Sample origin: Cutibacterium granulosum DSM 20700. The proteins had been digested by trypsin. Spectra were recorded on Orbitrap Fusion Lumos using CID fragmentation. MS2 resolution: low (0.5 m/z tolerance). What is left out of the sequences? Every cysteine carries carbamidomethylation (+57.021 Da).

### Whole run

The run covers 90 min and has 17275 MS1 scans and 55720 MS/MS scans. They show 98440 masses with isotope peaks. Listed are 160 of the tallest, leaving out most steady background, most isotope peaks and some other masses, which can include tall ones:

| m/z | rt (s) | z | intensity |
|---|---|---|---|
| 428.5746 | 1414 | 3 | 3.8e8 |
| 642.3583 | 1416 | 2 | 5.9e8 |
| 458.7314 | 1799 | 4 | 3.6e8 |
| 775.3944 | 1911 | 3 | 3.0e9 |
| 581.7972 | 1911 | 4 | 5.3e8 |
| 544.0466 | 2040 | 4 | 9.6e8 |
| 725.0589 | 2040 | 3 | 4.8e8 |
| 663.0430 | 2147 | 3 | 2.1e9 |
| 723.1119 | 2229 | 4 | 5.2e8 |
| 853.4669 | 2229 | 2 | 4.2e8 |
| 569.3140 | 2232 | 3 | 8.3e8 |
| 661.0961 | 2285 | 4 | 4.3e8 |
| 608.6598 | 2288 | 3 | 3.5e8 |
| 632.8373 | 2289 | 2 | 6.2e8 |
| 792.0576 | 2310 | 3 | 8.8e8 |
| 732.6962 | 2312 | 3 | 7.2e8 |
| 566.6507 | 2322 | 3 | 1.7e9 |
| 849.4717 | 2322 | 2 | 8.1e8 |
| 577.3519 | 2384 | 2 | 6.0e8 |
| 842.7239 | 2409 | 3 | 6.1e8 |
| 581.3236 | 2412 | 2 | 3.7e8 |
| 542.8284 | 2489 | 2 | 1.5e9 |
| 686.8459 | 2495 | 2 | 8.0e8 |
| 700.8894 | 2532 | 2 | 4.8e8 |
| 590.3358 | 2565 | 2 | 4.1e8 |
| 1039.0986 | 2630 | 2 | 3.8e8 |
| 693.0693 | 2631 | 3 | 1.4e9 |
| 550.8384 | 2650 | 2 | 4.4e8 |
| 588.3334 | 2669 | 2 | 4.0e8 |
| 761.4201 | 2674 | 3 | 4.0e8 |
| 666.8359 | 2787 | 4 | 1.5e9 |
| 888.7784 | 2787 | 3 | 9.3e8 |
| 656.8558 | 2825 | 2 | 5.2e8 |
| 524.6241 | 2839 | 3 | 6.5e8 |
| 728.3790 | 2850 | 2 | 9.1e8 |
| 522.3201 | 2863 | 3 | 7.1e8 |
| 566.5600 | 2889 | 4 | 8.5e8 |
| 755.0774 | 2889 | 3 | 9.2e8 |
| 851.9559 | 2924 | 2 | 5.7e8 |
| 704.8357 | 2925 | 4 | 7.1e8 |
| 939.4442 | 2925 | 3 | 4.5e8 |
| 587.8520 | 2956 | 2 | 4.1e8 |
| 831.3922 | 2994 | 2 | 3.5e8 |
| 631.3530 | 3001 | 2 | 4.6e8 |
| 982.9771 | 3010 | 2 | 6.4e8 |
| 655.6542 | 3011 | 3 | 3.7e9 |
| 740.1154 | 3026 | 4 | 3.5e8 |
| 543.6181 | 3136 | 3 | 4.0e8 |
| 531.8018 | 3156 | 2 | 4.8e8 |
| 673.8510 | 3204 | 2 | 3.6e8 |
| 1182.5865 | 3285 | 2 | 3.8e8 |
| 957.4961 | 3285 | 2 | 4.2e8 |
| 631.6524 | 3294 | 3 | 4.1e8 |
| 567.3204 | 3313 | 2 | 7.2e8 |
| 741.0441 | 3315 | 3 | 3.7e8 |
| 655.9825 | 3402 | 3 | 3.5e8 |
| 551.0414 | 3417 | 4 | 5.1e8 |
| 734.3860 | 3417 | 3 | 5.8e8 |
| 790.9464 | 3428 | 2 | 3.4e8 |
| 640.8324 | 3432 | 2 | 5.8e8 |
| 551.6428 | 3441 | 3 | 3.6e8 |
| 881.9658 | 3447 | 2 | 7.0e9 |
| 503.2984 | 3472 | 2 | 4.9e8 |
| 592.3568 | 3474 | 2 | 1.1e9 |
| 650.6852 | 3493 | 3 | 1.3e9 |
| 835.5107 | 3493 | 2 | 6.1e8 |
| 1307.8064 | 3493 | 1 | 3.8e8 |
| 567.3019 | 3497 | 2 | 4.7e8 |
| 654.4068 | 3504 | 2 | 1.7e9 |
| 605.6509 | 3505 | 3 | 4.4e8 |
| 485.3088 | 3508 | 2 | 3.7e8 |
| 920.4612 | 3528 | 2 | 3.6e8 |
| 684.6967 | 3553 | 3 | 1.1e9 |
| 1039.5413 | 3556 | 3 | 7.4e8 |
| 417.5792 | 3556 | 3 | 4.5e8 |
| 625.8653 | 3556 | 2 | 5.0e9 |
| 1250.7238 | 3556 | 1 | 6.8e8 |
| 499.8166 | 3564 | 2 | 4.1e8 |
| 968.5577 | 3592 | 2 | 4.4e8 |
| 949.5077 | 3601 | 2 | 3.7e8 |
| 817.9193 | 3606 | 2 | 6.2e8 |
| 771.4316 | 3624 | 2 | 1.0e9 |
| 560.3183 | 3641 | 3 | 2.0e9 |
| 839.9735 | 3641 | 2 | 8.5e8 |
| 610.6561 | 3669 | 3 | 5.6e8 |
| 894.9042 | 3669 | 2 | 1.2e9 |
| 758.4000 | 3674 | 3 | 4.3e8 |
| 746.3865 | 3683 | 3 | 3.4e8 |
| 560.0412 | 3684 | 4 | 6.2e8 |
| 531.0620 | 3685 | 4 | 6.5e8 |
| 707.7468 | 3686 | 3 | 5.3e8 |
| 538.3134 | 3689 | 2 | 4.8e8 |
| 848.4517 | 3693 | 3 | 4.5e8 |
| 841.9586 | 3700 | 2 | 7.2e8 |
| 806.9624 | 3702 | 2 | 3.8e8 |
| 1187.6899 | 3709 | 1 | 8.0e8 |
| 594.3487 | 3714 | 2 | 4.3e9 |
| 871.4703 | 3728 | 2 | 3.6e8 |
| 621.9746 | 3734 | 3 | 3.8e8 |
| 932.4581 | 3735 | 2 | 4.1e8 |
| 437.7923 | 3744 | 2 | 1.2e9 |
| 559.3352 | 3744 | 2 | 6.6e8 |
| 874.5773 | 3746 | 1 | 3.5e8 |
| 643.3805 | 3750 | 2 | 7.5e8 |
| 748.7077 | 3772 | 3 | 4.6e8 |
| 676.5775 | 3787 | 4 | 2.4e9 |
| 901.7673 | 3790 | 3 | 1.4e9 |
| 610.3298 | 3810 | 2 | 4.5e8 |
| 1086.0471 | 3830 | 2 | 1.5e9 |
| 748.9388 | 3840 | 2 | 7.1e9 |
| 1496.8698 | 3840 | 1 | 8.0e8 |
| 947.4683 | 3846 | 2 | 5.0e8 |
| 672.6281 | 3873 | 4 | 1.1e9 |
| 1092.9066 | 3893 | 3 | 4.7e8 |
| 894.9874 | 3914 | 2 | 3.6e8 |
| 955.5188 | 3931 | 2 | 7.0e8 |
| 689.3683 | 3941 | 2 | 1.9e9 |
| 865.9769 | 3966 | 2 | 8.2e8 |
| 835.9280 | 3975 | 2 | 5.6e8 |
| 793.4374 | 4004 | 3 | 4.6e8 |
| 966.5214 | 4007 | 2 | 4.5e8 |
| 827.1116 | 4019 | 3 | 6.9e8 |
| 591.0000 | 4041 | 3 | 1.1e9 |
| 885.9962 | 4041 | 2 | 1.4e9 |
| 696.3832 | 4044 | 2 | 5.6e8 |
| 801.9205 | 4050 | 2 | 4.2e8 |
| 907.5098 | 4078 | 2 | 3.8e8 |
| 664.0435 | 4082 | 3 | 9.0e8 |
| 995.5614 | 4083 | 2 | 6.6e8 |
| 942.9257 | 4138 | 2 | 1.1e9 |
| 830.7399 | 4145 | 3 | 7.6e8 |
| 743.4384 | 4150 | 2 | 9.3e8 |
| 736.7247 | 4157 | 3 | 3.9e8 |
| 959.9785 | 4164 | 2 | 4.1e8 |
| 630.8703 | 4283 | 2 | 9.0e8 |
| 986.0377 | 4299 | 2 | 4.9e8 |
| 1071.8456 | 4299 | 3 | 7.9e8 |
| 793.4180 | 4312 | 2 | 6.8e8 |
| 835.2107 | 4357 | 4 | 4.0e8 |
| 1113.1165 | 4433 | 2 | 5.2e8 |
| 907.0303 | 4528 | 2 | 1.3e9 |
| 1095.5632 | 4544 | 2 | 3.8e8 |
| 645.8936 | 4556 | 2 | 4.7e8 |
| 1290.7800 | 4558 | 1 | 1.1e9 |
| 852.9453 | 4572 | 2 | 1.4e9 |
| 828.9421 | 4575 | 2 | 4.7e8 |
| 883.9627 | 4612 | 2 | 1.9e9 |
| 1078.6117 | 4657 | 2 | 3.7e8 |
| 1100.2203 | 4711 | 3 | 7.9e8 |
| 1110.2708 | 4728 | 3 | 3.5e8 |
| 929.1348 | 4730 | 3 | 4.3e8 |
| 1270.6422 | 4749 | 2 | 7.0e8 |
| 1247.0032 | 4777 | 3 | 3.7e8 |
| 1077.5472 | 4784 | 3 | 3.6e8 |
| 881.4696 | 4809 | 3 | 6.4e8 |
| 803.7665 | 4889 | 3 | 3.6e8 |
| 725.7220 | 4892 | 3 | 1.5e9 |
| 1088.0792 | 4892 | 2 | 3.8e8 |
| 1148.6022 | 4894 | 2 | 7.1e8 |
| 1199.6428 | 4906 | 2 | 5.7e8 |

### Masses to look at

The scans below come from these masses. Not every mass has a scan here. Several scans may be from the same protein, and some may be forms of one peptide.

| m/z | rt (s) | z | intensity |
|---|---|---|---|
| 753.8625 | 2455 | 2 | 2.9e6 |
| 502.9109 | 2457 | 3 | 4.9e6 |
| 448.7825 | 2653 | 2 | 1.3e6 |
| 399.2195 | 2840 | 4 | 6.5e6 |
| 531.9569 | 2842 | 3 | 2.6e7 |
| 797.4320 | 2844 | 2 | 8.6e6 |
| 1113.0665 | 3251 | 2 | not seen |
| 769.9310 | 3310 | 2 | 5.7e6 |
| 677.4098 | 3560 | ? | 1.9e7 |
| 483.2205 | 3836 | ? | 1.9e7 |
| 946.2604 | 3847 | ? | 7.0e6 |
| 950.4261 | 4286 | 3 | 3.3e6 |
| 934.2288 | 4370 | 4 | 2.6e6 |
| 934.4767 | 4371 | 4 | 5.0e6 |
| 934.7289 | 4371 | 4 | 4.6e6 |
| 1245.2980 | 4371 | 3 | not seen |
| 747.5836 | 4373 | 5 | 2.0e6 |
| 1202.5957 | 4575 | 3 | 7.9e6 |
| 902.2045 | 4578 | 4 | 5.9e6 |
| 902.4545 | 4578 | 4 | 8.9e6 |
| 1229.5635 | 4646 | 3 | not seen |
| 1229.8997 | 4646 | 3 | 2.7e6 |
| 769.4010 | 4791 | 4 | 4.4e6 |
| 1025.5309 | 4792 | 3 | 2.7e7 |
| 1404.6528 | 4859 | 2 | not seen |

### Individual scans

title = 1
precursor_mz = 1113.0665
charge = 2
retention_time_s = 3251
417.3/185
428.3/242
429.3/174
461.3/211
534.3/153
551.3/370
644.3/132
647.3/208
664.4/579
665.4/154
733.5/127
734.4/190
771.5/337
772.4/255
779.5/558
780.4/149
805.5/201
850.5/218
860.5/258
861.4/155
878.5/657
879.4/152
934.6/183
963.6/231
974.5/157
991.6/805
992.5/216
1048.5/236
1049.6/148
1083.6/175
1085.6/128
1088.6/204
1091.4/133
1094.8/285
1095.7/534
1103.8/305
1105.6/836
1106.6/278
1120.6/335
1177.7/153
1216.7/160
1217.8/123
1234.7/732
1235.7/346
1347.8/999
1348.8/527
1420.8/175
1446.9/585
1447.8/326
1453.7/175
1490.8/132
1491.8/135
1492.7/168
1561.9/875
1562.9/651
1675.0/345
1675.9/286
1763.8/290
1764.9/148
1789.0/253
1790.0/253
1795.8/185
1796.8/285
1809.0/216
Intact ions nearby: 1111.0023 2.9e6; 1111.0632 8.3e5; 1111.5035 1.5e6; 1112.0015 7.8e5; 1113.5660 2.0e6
Putative peptide: EWFSLLSTATDIGAATLSWR, fairly confident
From: CRISPR-associated protein CasA (L860_05635, A0A9X5LVB2)
Assigned peaks:
y5-H2O	644.3
y6	733.5
y9	974.5
y19++	1048.5
parent-H2O++	1103.8
b14	1492.7

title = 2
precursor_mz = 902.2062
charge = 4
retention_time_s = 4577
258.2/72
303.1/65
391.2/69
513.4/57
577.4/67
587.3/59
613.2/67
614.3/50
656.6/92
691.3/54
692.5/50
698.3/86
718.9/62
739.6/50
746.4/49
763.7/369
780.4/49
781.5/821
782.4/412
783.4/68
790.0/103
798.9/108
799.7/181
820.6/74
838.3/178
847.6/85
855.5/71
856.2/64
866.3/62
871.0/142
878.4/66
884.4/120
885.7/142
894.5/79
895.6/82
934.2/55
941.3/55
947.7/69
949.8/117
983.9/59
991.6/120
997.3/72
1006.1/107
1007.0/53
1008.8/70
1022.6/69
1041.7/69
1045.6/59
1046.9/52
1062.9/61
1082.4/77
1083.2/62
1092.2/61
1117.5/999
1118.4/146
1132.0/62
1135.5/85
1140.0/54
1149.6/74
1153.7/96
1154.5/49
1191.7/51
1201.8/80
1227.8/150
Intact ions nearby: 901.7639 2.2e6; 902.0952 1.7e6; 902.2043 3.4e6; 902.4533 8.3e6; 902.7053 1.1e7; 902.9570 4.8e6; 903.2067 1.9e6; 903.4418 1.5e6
Putative peptide: AGEPDDLWLRPEIFEQLATLSSDGALPGDHVTR, fairly confident
From: CRISPR-associated protein CasA (L860_05635, A0A9X5LVB2)
Assigned peaks:
y7++	391.2
b10++	577.4
y13++ or y19+++	656.6
b7	698.3
y15++	763.7
y7	781.5
y7 iso1	782.4
y16-H2O++	790.0
y16++	798.9
y17++	855.5
b8-H2O	866.3
b8	884.4
y8	894.5
y10	1022.6
b10-H2O	1135.5
b10	1153.7
b10 iso1	1154.5
b21++	1191.7

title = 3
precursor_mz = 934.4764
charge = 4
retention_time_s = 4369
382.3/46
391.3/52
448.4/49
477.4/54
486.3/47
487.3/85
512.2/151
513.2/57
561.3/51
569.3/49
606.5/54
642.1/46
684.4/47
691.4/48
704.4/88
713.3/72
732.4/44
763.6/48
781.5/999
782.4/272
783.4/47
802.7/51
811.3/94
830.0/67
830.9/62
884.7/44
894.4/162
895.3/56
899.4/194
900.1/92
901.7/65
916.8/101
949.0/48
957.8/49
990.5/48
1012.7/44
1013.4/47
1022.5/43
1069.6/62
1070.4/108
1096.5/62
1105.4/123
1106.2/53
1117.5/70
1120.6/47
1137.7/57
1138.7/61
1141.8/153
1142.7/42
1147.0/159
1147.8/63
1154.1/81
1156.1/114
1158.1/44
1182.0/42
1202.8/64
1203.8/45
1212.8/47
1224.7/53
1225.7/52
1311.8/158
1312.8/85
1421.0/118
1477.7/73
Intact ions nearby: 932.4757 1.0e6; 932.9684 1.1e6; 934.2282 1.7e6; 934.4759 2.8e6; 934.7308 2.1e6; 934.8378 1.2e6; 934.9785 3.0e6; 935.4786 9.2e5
Against scan 2, this peptide measures about 129.08 Da heavier. The peaks in common include scan 2's y7, y7++, y8 and y10.
Putative peptide: KAGEPDDLWLRPEIFEQ(+0.98)LATLSSDGALPGDHVTR, leaning
From: CRISPR-associated protein CasA (L860_05635, A0A9X5LVB2), if the peptide is right
Assigned peaks:
y7++	391.3
y4	512.2
y4 iso1	513.2
y11++	569.3
y6	684.4
b7	713.3
y7	781.5
y7 iso1	782.4
b14++	811.3
y8	894.4
y8 iso1	895.3
b16++	949.0
y10	1022.5
b18++	1070.4
b19++ or y21-H2O++	1105.4
y11-NH3	1120.6
y11	1137.7
b20-H2O++	1147.0
b32+++	1154.1
b20++	1156.1
b21++	1212.8
y12	1224.7
y13	1311.8
y13 iso1	1312.8
b26++	1421.0

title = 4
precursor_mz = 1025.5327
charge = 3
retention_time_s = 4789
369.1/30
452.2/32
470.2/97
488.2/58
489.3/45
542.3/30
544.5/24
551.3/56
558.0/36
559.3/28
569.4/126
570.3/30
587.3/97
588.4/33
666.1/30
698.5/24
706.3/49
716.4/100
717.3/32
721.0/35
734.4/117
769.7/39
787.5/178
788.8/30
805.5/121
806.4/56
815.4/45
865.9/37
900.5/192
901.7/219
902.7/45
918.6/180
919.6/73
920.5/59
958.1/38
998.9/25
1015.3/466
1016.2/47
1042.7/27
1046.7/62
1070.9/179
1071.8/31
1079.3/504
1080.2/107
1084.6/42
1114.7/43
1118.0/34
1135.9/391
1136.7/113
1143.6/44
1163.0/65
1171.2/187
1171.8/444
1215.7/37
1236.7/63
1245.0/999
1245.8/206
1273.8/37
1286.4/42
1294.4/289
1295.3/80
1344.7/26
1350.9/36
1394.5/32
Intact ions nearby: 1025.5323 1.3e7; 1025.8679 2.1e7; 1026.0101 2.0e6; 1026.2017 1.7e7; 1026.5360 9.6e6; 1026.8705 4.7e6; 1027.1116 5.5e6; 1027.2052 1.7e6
Putative peptide: TADSLVFALQNLATDLAAATGSESEGIRPR, fairly confident
From: CRISPR-associated protein CasA (L860_05635, A0A9X5LVB2)
Assigned peaks:
b5-H2O	470.2
b5	488.2
b6-H2O	569.4
b6-H2O iso1	570.3
b6	587.3
b6 iso1	588.4
y13++	666.1
b7-H2O	716.4
b7-H2O iso1	717.3
b7	734.4
b8-H2O	787.5
b8	805.5
b8 iso1	806.4
y16++	815.4
y17++	865.9
b9-H2O	900.5
y18++	901.7
b9	918.6
b9 iso1	919.6
y19++	958.1
y20++	1015.3
b10	1046.7
y21++	1079.3
y22++	1135.9
b11-NH3	1143.6
y23++	1171.2
y24++	1245.0
b12	1273.8
y25++	1294.4
b13	1344.7
y26++	1350.9
y27++	1394.5

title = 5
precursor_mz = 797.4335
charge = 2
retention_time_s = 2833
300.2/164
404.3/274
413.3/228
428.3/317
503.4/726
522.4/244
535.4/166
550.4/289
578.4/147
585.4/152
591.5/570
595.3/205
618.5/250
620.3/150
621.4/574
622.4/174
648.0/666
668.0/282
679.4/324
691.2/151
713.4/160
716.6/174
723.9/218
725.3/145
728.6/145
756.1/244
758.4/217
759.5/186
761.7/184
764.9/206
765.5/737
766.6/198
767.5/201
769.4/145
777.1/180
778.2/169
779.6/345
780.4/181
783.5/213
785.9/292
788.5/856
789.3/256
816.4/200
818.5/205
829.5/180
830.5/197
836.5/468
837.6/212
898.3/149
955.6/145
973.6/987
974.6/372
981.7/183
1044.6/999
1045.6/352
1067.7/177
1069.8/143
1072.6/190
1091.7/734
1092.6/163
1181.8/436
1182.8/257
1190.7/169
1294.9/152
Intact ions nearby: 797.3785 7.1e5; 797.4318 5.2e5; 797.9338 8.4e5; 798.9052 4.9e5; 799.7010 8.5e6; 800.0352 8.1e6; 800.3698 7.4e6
Putative peptide: WLIHAHAFDVSGIK, confident
From: CRISPR-associated protein CasA (L860_05635, A0A9X5LVB2)
Assigned peaks:
b2	300.2
y4	404.3
b3	413.3
y5	503.4
a4	522.4
b4	550.4
y11++	591.5
y6	618.5
b5	621.4
b5 iso1	622.4
y12++	648.0
b12++	668.0
b6	758.4
y7	765.5
y7 iso1	766.6
parent-H2O++	788.5
y8-H2O	818.5
b7	829.5
y8	836.5
y8 iso1	837.6
y9	973.6
y9 iso1	974.6
y10	1044.6
y10 iso1	1045.6
b9	1091.7
b9 iso1	1092.6
y11	1181.8
y11 iso1	1182.8
b10	1190.7
y12	1294.9

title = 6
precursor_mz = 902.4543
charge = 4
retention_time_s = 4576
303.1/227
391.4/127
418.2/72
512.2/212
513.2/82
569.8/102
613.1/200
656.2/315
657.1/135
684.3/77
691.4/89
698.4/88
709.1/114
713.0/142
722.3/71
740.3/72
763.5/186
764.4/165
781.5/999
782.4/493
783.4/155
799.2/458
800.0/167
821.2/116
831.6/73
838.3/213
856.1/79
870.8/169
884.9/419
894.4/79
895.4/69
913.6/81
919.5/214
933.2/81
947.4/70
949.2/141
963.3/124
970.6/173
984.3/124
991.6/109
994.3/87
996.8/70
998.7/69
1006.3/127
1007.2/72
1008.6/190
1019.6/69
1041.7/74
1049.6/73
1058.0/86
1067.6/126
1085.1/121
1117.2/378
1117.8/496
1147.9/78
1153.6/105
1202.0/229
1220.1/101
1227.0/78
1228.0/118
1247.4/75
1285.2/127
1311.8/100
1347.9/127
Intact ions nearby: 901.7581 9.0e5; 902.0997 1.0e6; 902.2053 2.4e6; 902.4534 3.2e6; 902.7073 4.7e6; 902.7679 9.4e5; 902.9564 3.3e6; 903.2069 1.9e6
Putative peptide: AGEPDDLWLRPEIFEQLATLSSDGALPGDHVTR isolated at M+1, tentative; or AGEPDDLWLRPEIFEQ(+0.98)LATLSSDGALPGDHVTR, tentative
From: CRISPR-associated protein CasA (L860_05635, A0A9X5LVB2)
Assigned peaks, assuming the first:
y7++	391.4
y4	512.2
y4 iso1	513.2
y13++ or y19+++	656.2
y6	684.3
b7	698.4
y14++	713.0
y15++ or y7-H2O	763.5
y7	781.5
y7 iso1	782.4
y16++	799.2
y24+++	870.8
b15++	884.9
y8	894.4
y18++	919.5
y9-H2O	947.4
b16++	949.2
y19++	984.3
y20++	1058.0
y30+++	1117.2
b20++	1147.9
b10	1153.6
y13	1311.8

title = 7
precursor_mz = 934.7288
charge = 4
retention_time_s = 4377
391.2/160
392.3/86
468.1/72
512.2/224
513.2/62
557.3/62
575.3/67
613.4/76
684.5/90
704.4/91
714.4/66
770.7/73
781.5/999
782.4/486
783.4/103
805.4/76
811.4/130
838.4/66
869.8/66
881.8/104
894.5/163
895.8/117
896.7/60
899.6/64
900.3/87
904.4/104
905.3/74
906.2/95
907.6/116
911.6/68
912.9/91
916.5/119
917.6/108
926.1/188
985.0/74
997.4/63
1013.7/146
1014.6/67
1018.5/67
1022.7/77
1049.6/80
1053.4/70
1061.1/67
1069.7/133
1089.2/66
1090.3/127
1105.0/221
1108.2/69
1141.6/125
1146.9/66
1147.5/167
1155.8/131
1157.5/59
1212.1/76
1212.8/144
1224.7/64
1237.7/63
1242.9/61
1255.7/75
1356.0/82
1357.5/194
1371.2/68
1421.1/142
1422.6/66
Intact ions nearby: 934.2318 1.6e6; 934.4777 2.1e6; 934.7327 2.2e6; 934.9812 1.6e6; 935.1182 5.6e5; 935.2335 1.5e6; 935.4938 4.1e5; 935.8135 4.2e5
Putative peptide: KAGEPDDLWLRPEIFEQLATLSSDGALPGDHVTR isolated at M+2, fairly confident
From: CRISPR-associated protein CasA (L860_05635, A0A9X5LVB2)
Assigned peaks:
y7++	391.2
y4	512.2
y4 iso1	513.2
y6	684.5
y7	781.5
y7 iso1	782.4
b14++	811.4
y8	894.5
y10	1022.7
b18++	1069.7
b19++ or y21-H2O++	1105.0
b20++	1155.8
b21++	1212.1
y12	1224.7
b22++	1255.7
b26++	1421.1

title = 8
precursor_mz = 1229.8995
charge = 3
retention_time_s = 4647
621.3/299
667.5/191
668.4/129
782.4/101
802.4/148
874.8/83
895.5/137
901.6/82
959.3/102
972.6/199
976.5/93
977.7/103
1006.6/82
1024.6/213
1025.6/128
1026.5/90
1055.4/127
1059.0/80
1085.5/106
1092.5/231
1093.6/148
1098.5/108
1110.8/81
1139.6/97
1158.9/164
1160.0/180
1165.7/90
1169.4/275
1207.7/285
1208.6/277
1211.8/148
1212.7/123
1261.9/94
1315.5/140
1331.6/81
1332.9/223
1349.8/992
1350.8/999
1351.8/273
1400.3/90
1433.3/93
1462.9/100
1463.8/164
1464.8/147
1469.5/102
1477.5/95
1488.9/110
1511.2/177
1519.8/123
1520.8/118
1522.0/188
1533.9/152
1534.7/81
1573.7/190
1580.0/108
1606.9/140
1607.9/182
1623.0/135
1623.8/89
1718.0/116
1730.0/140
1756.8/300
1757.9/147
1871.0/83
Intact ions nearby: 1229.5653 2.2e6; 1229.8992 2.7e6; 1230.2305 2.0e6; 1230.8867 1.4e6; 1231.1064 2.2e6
Putative peptide: FRSDDEKVDDWGEWWQSGLPLDEIDTYLDR isolated at M+2, fairly confident; or FRSDDEKVDDWGEWWQ(+0.98)SGLPLDEIDTYLDR isolated at M+1, doubtful
The 1 Da shift has two readings: isotope or deamidation.
From: CRISPR-associated protein CasA (L860_05635, A0A9X5LVB2)
Assigned peaks, assuming the first:
b5	621.3
y5	667.5
y6	782.4
y7	895.5
b15++	976.5
b8	977.7
y8-H2O	1006.6
y8	1024.6
y8 iso1	1025.6
b9	1092.5
b9 iso1	1093.6
y9	1139.6
b19++	1169.4
b10	1207.7
b22++ or y11-H2O	1331.6
y11	1349.8
y11 iso1	1350.8
y12	1462.9
y13	1519.8
y13 iso1	1520.8
y14	1606.9

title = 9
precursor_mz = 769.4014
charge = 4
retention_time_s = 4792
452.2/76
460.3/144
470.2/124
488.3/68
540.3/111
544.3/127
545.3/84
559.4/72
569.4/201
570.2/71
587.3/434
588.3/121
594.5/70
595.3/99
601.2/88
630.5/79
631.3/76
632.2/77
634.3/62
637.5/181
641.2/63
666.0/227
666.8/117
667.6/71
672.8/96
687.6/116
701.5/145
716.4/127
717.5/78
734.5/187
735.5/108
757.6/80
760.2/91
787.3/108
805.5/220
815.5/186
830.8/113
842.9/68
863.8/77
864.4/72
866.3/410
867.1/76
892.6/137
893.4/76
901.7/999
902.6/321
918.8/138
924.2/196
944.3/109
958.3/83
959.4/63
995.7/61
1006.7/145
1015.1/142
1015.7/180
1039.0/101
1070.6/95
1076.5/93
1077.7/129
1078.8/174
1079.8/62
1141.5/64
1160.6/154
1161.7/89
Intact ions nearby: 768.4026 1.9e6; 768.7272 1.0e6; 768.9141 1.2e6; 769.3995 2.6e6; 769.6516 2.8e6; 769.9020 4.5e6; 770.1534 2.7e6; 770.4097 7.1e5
Same neutral mass as scan 4, at another charge and at about the same time. Recurring here: scan 4's b7, b8, y13++, y16++, y17++, y18++, y19++ and y20++.
Putative peptide: TADSLVFALQNLATDLAAATGSESEGIRPR, confident
From: CRISPR-associated protein CasA (L860_05635, A0A9X5LVB2)
Assigned peaks:
b5	488.3
y16+++ or y10++	544.3
a6	559.4
b6-H2O	569.4
b6-H2O iso1	570.2
b6	587.3
b6 iso1	588.3
y12++	630.5
y13++	666.0
y14++	701.5
b7	734.5
b7 iso1	735.5
b8	805.5
y16++	815.5
y17++	866.3
y18++	901.7
b19++	944.3
y19++	958.3
y20++	1015.1
b11	1160.6
b11 iso1	1161.7

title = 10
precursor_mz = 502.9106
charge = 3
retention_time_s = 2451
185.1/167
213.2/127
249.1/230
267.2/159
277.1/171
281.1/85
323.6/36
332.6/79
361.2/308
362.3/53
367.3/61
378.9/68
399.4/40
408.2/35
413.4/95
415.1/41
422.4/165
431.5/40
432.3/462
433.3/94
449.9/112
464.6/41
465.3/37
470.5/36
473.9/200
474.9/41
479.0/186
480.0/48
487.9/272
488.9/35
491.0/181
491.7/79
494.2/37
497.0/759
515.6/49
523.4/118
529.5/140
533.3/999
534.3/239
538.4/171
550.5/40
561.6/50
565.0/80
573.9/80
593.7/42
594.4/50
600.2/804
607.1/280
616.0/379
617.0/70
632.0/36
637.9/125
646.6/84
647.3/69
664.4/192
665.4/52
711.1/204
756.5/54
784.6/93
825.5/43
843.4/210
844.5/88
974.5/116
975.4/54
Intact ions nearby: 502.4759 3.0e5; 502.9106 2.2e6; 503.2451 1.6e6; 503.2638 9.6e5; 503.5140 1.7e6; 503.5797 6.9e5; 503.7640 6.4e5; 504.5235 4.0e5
Putative peptide: YLLHNDSMTAWR, confident
From: CRISPR-associated protein CasA (L860_05635, A0A9X5LVB2)
Assigned peaks:
a2	249.1
y4++	267.2
b2	277.1
y2	361.2
b6++	378.9
b7-H2O++	413.4
b7++	422.4
y3	432.3
y3 iso1	433.3
b8-H2O++	479.0
b8++	487.9
y8++	491.0
parent-H2O+++	497.0
b9-H2O++	529.5
y4	533.3
y4 iso1	534.3
b9++	538.4
b10-H2O++	565.0
b10++	573.9
y10++	616.0
y5-NH3	647.3
y5	664.4
y5 iso1	665.4
b6	756.5
b7-H2O	825.5
b7	843.4
b7 iso1	844.5
b8	974.5
b8 iso1	975.4

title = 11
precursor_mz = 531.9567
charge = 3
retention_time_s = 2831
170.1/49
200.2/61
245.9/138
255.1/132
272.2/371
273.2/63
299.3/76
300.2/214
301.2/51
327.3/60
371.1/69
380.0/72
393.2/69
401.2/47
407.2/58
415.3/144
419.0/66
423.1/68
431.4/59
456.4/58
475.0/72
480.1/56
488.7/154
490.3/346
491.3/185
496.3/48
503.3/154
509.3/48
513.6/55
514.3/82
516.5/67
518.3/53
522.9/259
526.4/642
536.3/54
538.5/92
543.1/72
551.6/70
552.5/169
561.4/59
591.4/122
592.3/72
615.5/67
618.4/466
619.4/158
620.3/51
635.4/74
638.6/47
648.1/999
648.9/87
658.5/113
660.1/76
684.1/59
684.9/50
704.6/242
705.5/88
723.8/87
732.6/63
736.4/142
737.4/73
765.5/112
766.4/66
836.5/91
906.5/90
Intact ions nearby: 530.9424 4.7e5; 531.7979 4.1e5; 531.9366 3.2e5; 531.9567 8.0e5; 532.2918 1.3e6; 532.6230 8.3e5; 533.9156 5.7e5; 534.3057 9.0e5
The same neutral mass as scan 5, at another charge and at about the same time. The peaks in common include scan 5's b2, y5, y6, y7, y8, y11++ and y12++.
Putative peptide: WLIHAHAFDVSGIK, confident
From: CRISPR-associated protein CasA (L860_05635, A0A9X5LVB2)
Assigned peaks:
a2	272.2
b2	300.2
b7++	415.3
b8++	488.7
y5	503.3
y10++	522.9
parent-H2O+++	526.4
y11++	591.4
y6	618.4
y6 iso1	619.4
y12++	648.1
y13++	704.6
y7	765.5
y7 iso1	766.4
y8	836.5

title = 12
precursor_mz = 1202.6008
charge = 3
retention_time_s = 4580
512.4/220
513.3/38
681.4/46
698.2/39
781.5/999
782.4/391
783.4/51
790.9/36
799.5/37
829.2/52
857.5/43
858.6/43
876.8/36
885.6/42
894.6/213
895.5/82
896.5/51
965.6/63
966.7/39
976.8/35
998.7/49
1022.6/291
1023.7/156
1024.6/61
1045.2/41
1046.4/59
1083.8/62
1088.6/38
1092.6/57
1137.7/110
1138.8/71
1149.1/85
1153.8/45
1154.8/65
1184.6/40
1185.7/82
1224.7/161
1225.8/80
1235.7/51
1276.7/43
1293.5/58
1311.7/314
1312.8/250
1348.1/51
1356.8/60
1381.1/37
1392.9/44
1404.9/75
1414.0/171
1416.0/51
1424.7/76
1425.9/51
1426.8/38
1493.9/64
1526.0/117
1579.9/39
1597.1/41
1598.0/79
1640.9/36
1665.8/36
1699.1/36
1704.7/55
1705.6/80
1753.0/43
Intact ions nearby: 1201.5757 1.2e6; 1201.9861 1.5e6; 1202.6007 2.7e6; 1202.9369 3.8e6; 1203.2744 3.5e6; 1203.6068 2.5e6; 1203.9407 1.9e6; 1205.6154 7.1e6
Same neutral mass as scan 2, at another charge and at about the same time. Recurring here: that scan's b7, b10, y7, y8 and y10.
Putative peptide: AGEPDDLWLRPEIFEQLATLSSDGALPGDHVTR, fairly confident
From: CRISPR-associated protein CasA (L860_05635, A0A9X5LVB2)
Assigned peaks:
y4	512.4
y4 iso1	513.3
b7	698.2
y7	781.5
y7 iso1	782.4
y8	894.6
y8 iso1	895.5
y9	965.6
y9 iso1	966.7
y10	1022.6
y10 iso1	1023.7
y11	1137.7
y11 iso1	1138.8
b10	1153.8
y12	1224.7
y12 iso1	1225.8
y13	1311.7
y13 iso1	1312.8
b25++	1356.8
y14	1424.7
y14 iso1	1425.9
y15	1526.0
y16-NH3	1579.9

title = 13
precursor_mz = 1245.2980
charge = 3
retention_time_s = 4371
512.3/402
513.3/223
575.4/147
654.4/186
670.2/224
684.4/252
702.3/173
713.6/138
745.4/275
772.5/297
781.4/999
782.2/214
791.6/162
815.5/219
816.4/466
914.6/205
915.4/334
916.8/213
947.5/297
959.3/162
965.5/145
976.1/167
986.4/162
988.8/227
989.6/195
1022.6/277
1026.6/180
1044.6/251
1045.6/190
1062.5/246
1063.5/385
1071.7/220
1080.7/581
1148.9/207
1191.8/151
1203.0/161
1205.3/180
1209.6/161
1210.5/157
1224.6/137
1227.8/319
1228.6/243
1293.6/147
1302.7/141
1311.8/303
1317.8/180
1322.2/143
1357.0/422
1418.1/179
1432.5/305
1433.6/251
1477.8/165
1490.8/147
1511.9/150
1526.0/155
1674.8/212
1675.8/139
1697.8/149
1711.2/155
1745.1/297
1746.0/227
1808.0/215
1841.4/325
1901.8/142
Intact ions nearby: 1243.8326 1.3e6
Against scan 12, the neutral mass is about 128.09 Da heavier. Shared peaks include that scan's y4, y7, y9, y10, y12 and y13.
Putative peptide: KAGEPDDLWLRPEIFEQLATLSSDGALPGDHVTR, fairly confident
From: CRISPR-associated protein CasA (L860_05635, A0A9X5LVB2)
Assigned peaks:
y4	512.3
y6	684.4
b18+++	713.6
y7	781.4
y9-H2O or b26+++	947.5
y9	965.5
y10	1022.6
y12	1224.6
y13-H2O	1293.6
y13	1311.8
b24++	1357.0
b13-NH3	1490.8
b28++	1526.0
y30++	1674.8

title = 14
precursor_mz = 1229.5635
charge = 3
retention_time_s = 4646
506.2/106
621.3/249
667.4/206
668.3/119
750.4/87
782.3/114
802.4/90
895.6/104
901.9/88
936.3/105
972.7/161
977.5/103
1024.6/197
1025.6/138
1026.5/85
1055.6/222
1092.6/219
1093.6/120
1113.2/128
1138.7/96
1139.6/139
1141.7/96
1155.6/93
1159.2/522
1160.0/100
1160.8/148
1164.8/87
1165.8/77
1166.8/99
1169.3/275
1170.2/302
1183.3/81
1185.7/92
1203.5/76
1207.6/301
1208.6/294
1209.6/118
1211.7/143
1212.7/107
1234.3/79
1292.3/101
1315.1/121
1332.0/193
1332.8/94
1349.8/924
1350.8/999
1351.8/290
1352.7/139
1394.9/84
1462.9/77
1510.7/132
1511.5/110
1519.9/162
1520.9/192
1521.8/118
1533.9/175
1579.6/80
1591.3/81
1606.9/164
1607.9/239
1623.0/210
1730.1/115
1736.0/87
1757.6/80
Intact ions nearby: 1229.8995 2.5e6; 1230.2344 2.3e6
Putative peptide: FRSDDEKVDDWGEWWQ(+0.98)SGLPLN(+0.98)EIDTYLDR, leaning; or FRSDDEKVDDWGEWWQSGLPLN(+0.98)EIDTYLDR isolated at M+1, doubtful; or FRSDDEKVDDWGEWWQSGLPLDEIDTYLDR isolated at M+1, doubtful
From: a variant or close relative of CRISPR-associated protein CasA (L860_05635, A0A9X5LVB2)
Assigned peaks, assuming the first:
b4	506.2
b5	621.3
y5	667.4
y5 iso1	668.3
b6	750.4
y7	895.6
b8	977.5
y8	1024.6
y8 iso1	1025.6
b9	1092.6
b9 iso1	1093.6
b18++	1113.2
y19-H2O++	1138.7
y9	1139.6
b19-H2O++	1160.8
b10	1207.6
y11	1349.8
y12	1462.9
b25++	1510.7
y13	1519.9
y25++	1533.9
b13	1579.6
y26++	1591.3
y14	1606.9
y15	1736.0

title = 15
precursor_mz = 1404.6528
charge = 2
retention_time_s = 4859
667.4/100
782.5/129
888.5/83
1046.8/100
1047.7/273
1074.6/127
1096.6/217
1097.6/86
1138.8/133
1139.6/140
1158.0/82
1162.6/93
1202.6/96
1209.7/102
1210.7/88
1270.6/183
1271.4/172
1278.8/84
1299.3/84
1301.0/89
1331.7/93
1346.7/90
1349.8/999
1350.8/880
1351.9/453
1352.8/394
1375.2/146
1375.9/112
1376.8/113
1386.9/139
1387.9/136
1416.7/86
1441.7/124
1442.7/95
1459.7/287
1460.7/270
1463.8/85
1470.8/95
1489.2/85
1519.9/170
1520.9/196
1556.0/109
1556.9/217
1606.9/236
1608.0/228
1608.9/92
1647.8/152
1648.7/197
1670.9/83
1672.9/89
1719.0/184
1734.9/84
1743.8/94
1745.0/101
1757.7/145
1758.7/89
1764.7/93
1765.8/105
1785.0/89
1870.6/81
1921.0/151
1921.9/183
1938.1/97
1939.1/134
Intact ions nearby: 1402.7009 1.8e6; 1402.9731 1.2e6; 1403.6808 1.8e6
Putative peptide: VDDWGEWWQSGLPLDEIDTYLDR, confident
From: CRISPR-associated protein CasA (L860_05635, A0A9X5LVB2)
Assigned peaks:
y5	667.4
y6	782.5
b7	888.5
b8	1074.6
y9	1139.6
b9	1202.6
b11	1346.7
y11	1349.8
y11 iso1	1350.8
b12-H2O	1441.7
b12	1459.7
b12 iso1	1460.7
y13	1519.9
y13 iso1	1520.9
b13	1556.9
y14	1606.9
y14 iso1	1608.0
y15	1734.9
b15	1785.0
y16	1921.0
y16 iso1	1921.9

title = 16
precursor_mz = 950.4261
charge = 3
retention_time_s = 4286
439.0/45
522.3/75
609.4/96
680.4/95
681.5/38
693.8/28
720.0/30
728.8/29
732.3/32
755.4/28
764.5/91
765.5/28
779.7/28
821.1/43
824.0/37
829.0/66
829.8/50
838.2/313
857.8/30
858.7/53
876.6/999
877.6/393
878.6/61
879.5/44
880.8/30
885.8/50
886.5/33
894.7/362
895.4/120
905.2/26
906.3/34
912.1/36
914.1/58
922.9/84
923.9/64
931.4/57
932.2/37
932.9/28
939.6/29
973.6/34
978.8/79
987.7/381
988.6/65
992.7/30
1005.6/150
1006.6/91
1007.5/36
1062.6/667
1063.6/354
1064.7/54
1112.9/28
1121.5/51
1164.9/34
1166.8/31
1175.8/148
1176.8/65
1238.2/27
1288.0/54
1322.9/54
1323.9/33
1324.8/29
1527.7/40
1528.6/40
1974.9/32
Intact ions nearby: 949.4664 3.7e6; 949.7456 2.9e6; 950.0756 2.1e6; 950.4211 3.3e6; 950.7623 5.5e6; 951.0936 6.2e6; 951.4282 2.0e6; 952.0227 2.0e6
Putative peptide: unidentified

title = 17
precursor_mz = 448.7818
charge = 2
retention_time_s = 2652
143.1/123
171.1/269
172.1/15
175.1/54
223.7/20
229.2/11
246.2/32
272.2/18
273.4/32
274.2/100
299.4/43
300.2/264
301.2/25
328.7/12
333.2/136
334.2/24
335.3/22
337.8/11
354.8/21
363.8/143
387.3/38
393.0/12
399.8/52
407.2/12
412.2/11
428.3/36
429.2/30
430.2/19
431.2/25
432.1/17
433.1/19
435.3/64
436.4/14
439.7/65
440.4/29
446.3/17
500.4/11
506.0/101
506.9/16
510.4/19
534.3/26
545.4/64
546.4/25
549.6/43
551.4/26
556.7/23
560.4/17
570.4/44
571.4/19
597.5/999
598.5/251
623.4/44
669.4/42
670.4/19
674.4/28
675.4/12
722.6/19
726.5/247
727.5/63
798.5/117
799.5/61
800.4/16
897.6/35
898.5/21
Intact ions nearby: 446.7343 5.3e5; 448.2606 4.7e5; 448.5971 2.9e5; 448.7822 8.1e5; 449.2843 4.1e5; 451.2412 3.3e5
Putative peptide: GLEPLLVR, confident
From: CRISPR-associated protein CasA (L860_05635, A0A9X5LVB2)
Assigned peaks:
a2	143.1
b2	171.1
y1	175.1
y2	274.2
y5++	299.4
b3	300.2
y6++	363.8
y3	387.3
b5	510.4
y5	597.5
y5 iso1	598.5
b6	623.4
y6	726.5
y6 iso1	727.5

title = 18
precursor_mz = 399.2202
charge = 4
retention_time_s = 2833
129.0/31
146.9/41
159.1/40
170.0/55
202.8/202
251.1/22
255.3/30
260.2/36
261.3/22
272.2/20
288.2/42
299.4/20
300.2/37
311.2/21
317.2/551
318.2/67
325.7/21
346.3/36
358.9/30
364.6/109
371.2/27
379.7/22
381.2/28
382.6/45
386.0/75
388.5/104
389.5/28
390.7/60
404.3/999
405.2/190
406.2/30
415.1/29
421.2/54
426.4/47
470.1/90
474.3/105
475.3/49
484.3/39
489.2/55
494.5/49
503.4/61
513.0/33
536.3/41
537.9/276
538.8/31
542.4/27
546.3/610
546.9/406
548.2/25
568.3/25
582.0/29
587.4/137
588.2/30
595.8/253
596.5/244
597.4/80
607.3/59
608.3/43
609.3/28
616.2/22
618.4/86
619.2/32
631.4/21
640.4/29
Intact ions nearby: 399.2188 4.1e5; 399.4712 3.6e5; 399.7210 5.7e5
Same neutral mass as scan 5, in a different charge state and at about the same time. The peaks in common include scan 5's y4, y5 and y6.
Putative peptide: WLIHAHAFDVSGIK, confident
From: CRISPR-associated protein CasA (L860_05635, A0A9X5LVB2)
Assigned peaks:
y4++	202.8
y2	260.2
y3	317.2
b9+++	364.6
y4	404.3
y4 iso1	405.2
y13+++	470.1
y5	503.4
b9++	546.3
b10++	595.8
y6	618.4
y6 iso1	619.2

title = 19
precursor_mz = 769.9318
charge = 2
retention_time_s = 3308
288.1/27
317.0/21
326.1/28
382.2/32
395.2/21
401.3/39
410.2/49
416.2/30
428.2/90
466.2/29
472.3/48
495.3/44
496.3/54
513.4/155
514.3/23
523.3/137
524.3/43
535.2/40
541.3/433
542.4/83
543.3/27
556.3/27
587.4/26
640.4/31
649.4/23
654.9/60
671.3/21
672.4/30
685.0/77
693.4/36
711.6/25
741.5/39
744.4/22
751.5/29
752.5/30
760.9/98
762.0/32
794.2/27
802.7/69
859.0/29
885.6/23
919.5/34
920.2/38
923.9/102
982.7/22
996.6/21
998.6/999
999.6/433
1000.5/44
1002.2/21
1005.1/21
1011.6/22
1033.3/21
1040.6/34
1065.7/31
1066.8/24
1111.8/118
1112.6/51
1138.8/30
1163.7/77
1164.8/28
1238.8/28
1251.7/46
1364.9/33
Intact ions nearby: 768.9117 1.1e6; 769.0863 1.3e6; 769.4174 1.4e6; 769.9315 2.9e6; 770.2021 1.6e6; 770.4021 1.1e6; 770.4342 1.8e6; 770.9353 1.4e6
Putative peptide: GLAGEIPTQEAAILR, confident
From: CRISPR-associated protein CasA (L860_05635, A0A9X5LVB2)
Assigned peaks:
y2	288.1
y3	401.3
b5-H2O	410.2
b5	428.2
y4	472.3
a6	513.4
b6-H2O	523.3
b6	541.3
b6 iso1	542.4
y10++	556.3
y12++	649.4
y6	672.4
y13++	685.0
y14++	741.5
parent-H2O++	760.9
b10	996.6
y9	998.6
y9 iso1	999.6
y10	1111.8
y10 iso1	1112.6
b13	1251.7
b14	1364.9

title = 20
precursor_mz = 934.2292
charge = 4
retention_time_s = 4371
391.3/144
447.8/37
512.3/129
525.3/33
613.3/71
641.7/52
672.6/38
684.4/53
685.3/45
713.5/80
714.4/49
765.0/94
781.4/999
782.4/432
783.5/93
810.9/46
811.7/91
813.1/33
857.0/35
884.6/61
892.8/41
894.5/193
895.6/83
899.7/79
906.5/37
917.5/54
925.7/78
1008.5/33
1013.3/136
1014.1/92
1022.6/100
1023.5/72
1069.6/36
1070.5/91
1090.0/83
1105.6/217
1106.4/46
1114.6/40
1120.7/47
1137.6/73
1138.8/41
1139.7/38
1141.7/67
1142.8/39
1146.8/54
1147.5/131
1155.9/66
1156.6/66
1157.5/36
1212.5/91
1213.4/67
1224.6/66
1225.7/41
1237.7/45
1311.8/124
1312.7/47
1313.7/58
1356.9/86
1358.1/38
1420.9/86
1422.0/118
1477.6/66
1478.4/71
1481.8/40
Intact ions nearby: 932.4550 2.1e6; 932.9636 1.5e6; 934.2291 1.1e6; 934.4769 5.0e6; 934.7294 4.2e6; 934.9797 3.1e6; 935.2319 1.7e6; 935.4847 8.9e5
The same neutral mass as scan 13, in a different charge state and at about the same time. Shared peaks include that scan's b24++, y4, y6, y7, y10, y12 and y13.
Putative peptide: KAGEPDDLWLRPEIFEQLATLSSDGALPGDHVTR, confident
From: CRISPR-associated protein CasA (L860_05635, A0A9X5LVB2)
Assigned peaks:
y7++	391.3
y8++	447.8
y4	512.3
y6	684.4
y7	781.4
y7 iso1	782.4
b15++	884.6
y8	894.5
y8 iso1	895.6
b17++	1013.3
y10	1022.6
y10 iso1	1023.5
b18++	1069.6
y11	1137.6
y11 iso1	1138.8
b21++	1212.5
y12	1224.6
y12 iso1	1225.7
y13	1311.8
y13 iso1	1312.7
b24++	1356.9
b26++	1420.9

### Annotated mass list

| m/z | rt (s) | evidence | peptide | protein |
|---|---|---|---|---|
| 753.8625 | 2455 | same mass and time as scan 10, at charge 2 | YLLHNDSMTAWR | CRISPR-associated protein CasA (A0A9X5LVB2) |
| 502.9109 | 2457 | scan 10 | YLLHNDSMTAWR | CRISPR-associated protein CasA (A0A9X5LVB2) |
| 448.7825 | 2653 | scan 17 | GLEPLLVR | CRISPR-associated protein CasA (A0A9X5LVB2) |
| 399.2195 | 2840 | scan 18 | WLIHAHAFDVSGIK | CRISPR-associated protein CasA (A0A9X5LVB2) |
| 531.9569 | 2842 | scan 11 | WLIHAHAFDVSGIK | CRISPR-associated protein CasA (A0A9X5LVB2) |
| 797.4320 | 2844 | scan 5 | WLIHAHAFDVSGIK | CRISPR-associated protein CasA (A0A9X5LVB2) |
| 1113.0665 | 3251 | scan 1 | EWFSLLSTATDIGAATLSWR | CRISPR-associated protein CasA (A0A9X5LVB2) |
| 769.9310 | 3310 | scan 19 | GLAGEIPTQEAAILR | CRISPR-associated protein CasA (A0A9X5LVB2) |
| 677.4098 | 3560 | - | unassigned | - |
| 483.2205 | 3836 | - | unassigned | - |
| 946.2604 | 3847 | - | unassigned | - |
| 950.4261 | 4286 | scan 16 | unassigned | - |
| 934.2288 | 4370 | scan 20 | KAGEPDDLWLRPEIFEQLATLSSDGALPGDHVTR | CRISPR-associated protein CasA (A0A9X5LVB2) |
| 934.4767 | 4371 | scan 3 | KAGEPDDLWLRPEIFEQ(+0.98)LATLSSDGALPGDHVTR (uncertain) | CRISPR-associated protein CasA (A0A9X5LVB2), if the peptide is right |
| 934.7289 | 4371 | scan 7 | KAGEPDDLWLRPEIFEQLATLSSDGALPGDHVTR isolated at M+2 | CRISPR-associated protein CasA (A0A9X5LVB2) |
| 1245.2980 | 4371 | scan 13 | KAGEPDDLWLRPEIFEQLATLSSDGALPGDHVTR | CRISPR-associated protein CasA (A0A9X5LVB2) |
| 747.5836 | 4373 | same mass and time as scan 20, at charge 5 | KAGEPDDLWLRPEIFEQLATLSSDGALPGDHVTR | CRISPR-associated protein CasA (A0A9X5LVB2) |
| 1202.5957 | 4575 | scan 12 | AGEPDDLWLRPEIFEQLATLSSDGALPGDHVTR | CRISPR-associated protein CasA (A0A9X5LVB2) |
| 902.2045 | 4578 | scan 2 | AGEPDDLWLRPEIFEQLATLSSDGALPGDHVTR | CRISPR-associated protein CasA (A0A9X5LVB2) |
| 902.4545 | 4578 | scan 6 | AGEPDDLWLRPEIFEQLATLSSDGALPGDHVTR isolated at M+1 (modification uncertain) | CRISPR-associated protein CasA (A0A9X5LVB2) |
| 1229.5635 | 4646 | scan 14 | FRSDDEKVDDWGEWWQ(+0.98)SGLPLN(+0.98)EIDTYLDR (uncertain) | a variant or close relative of CRISPR-associated protein CasA (A0A9X5LVB2) |
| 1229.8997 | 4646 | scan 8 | FRSDDEKVDDWGEWWQSGLPLDEIDTYLDR isolated at M+2 | CRISPR-associated protein CasA (A0A9X5LVB2) |
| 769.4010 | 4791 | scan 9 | TADSLVFALQNLATDLAAATGSESEGIRPR | CRISPR-associated protein CasA (A0A9X5LVB2) |
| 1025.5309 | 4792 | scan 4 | TADSLVFALQNLATDLAAATGSESEGIRPR | CRISPR-associated protein CasA (A0A9X5LVB2) |
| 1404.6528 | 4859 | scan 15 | VDDWGEWWQSGLPLDEIDTYLDR | CRISPR-associated protein CasA (A0A9X5LVB2) |

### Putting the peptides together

- Scans 1, 2, 4, 5, 6, 7, 8, 9, 10, 11, 12, 13, 14, 15, 17, 18, 19 and 20: 11 peptides of CRISPR-associated protein CasA (L860_05635, A0A9X5LVB2) or of its close relatives. Scan 3 may belong here too.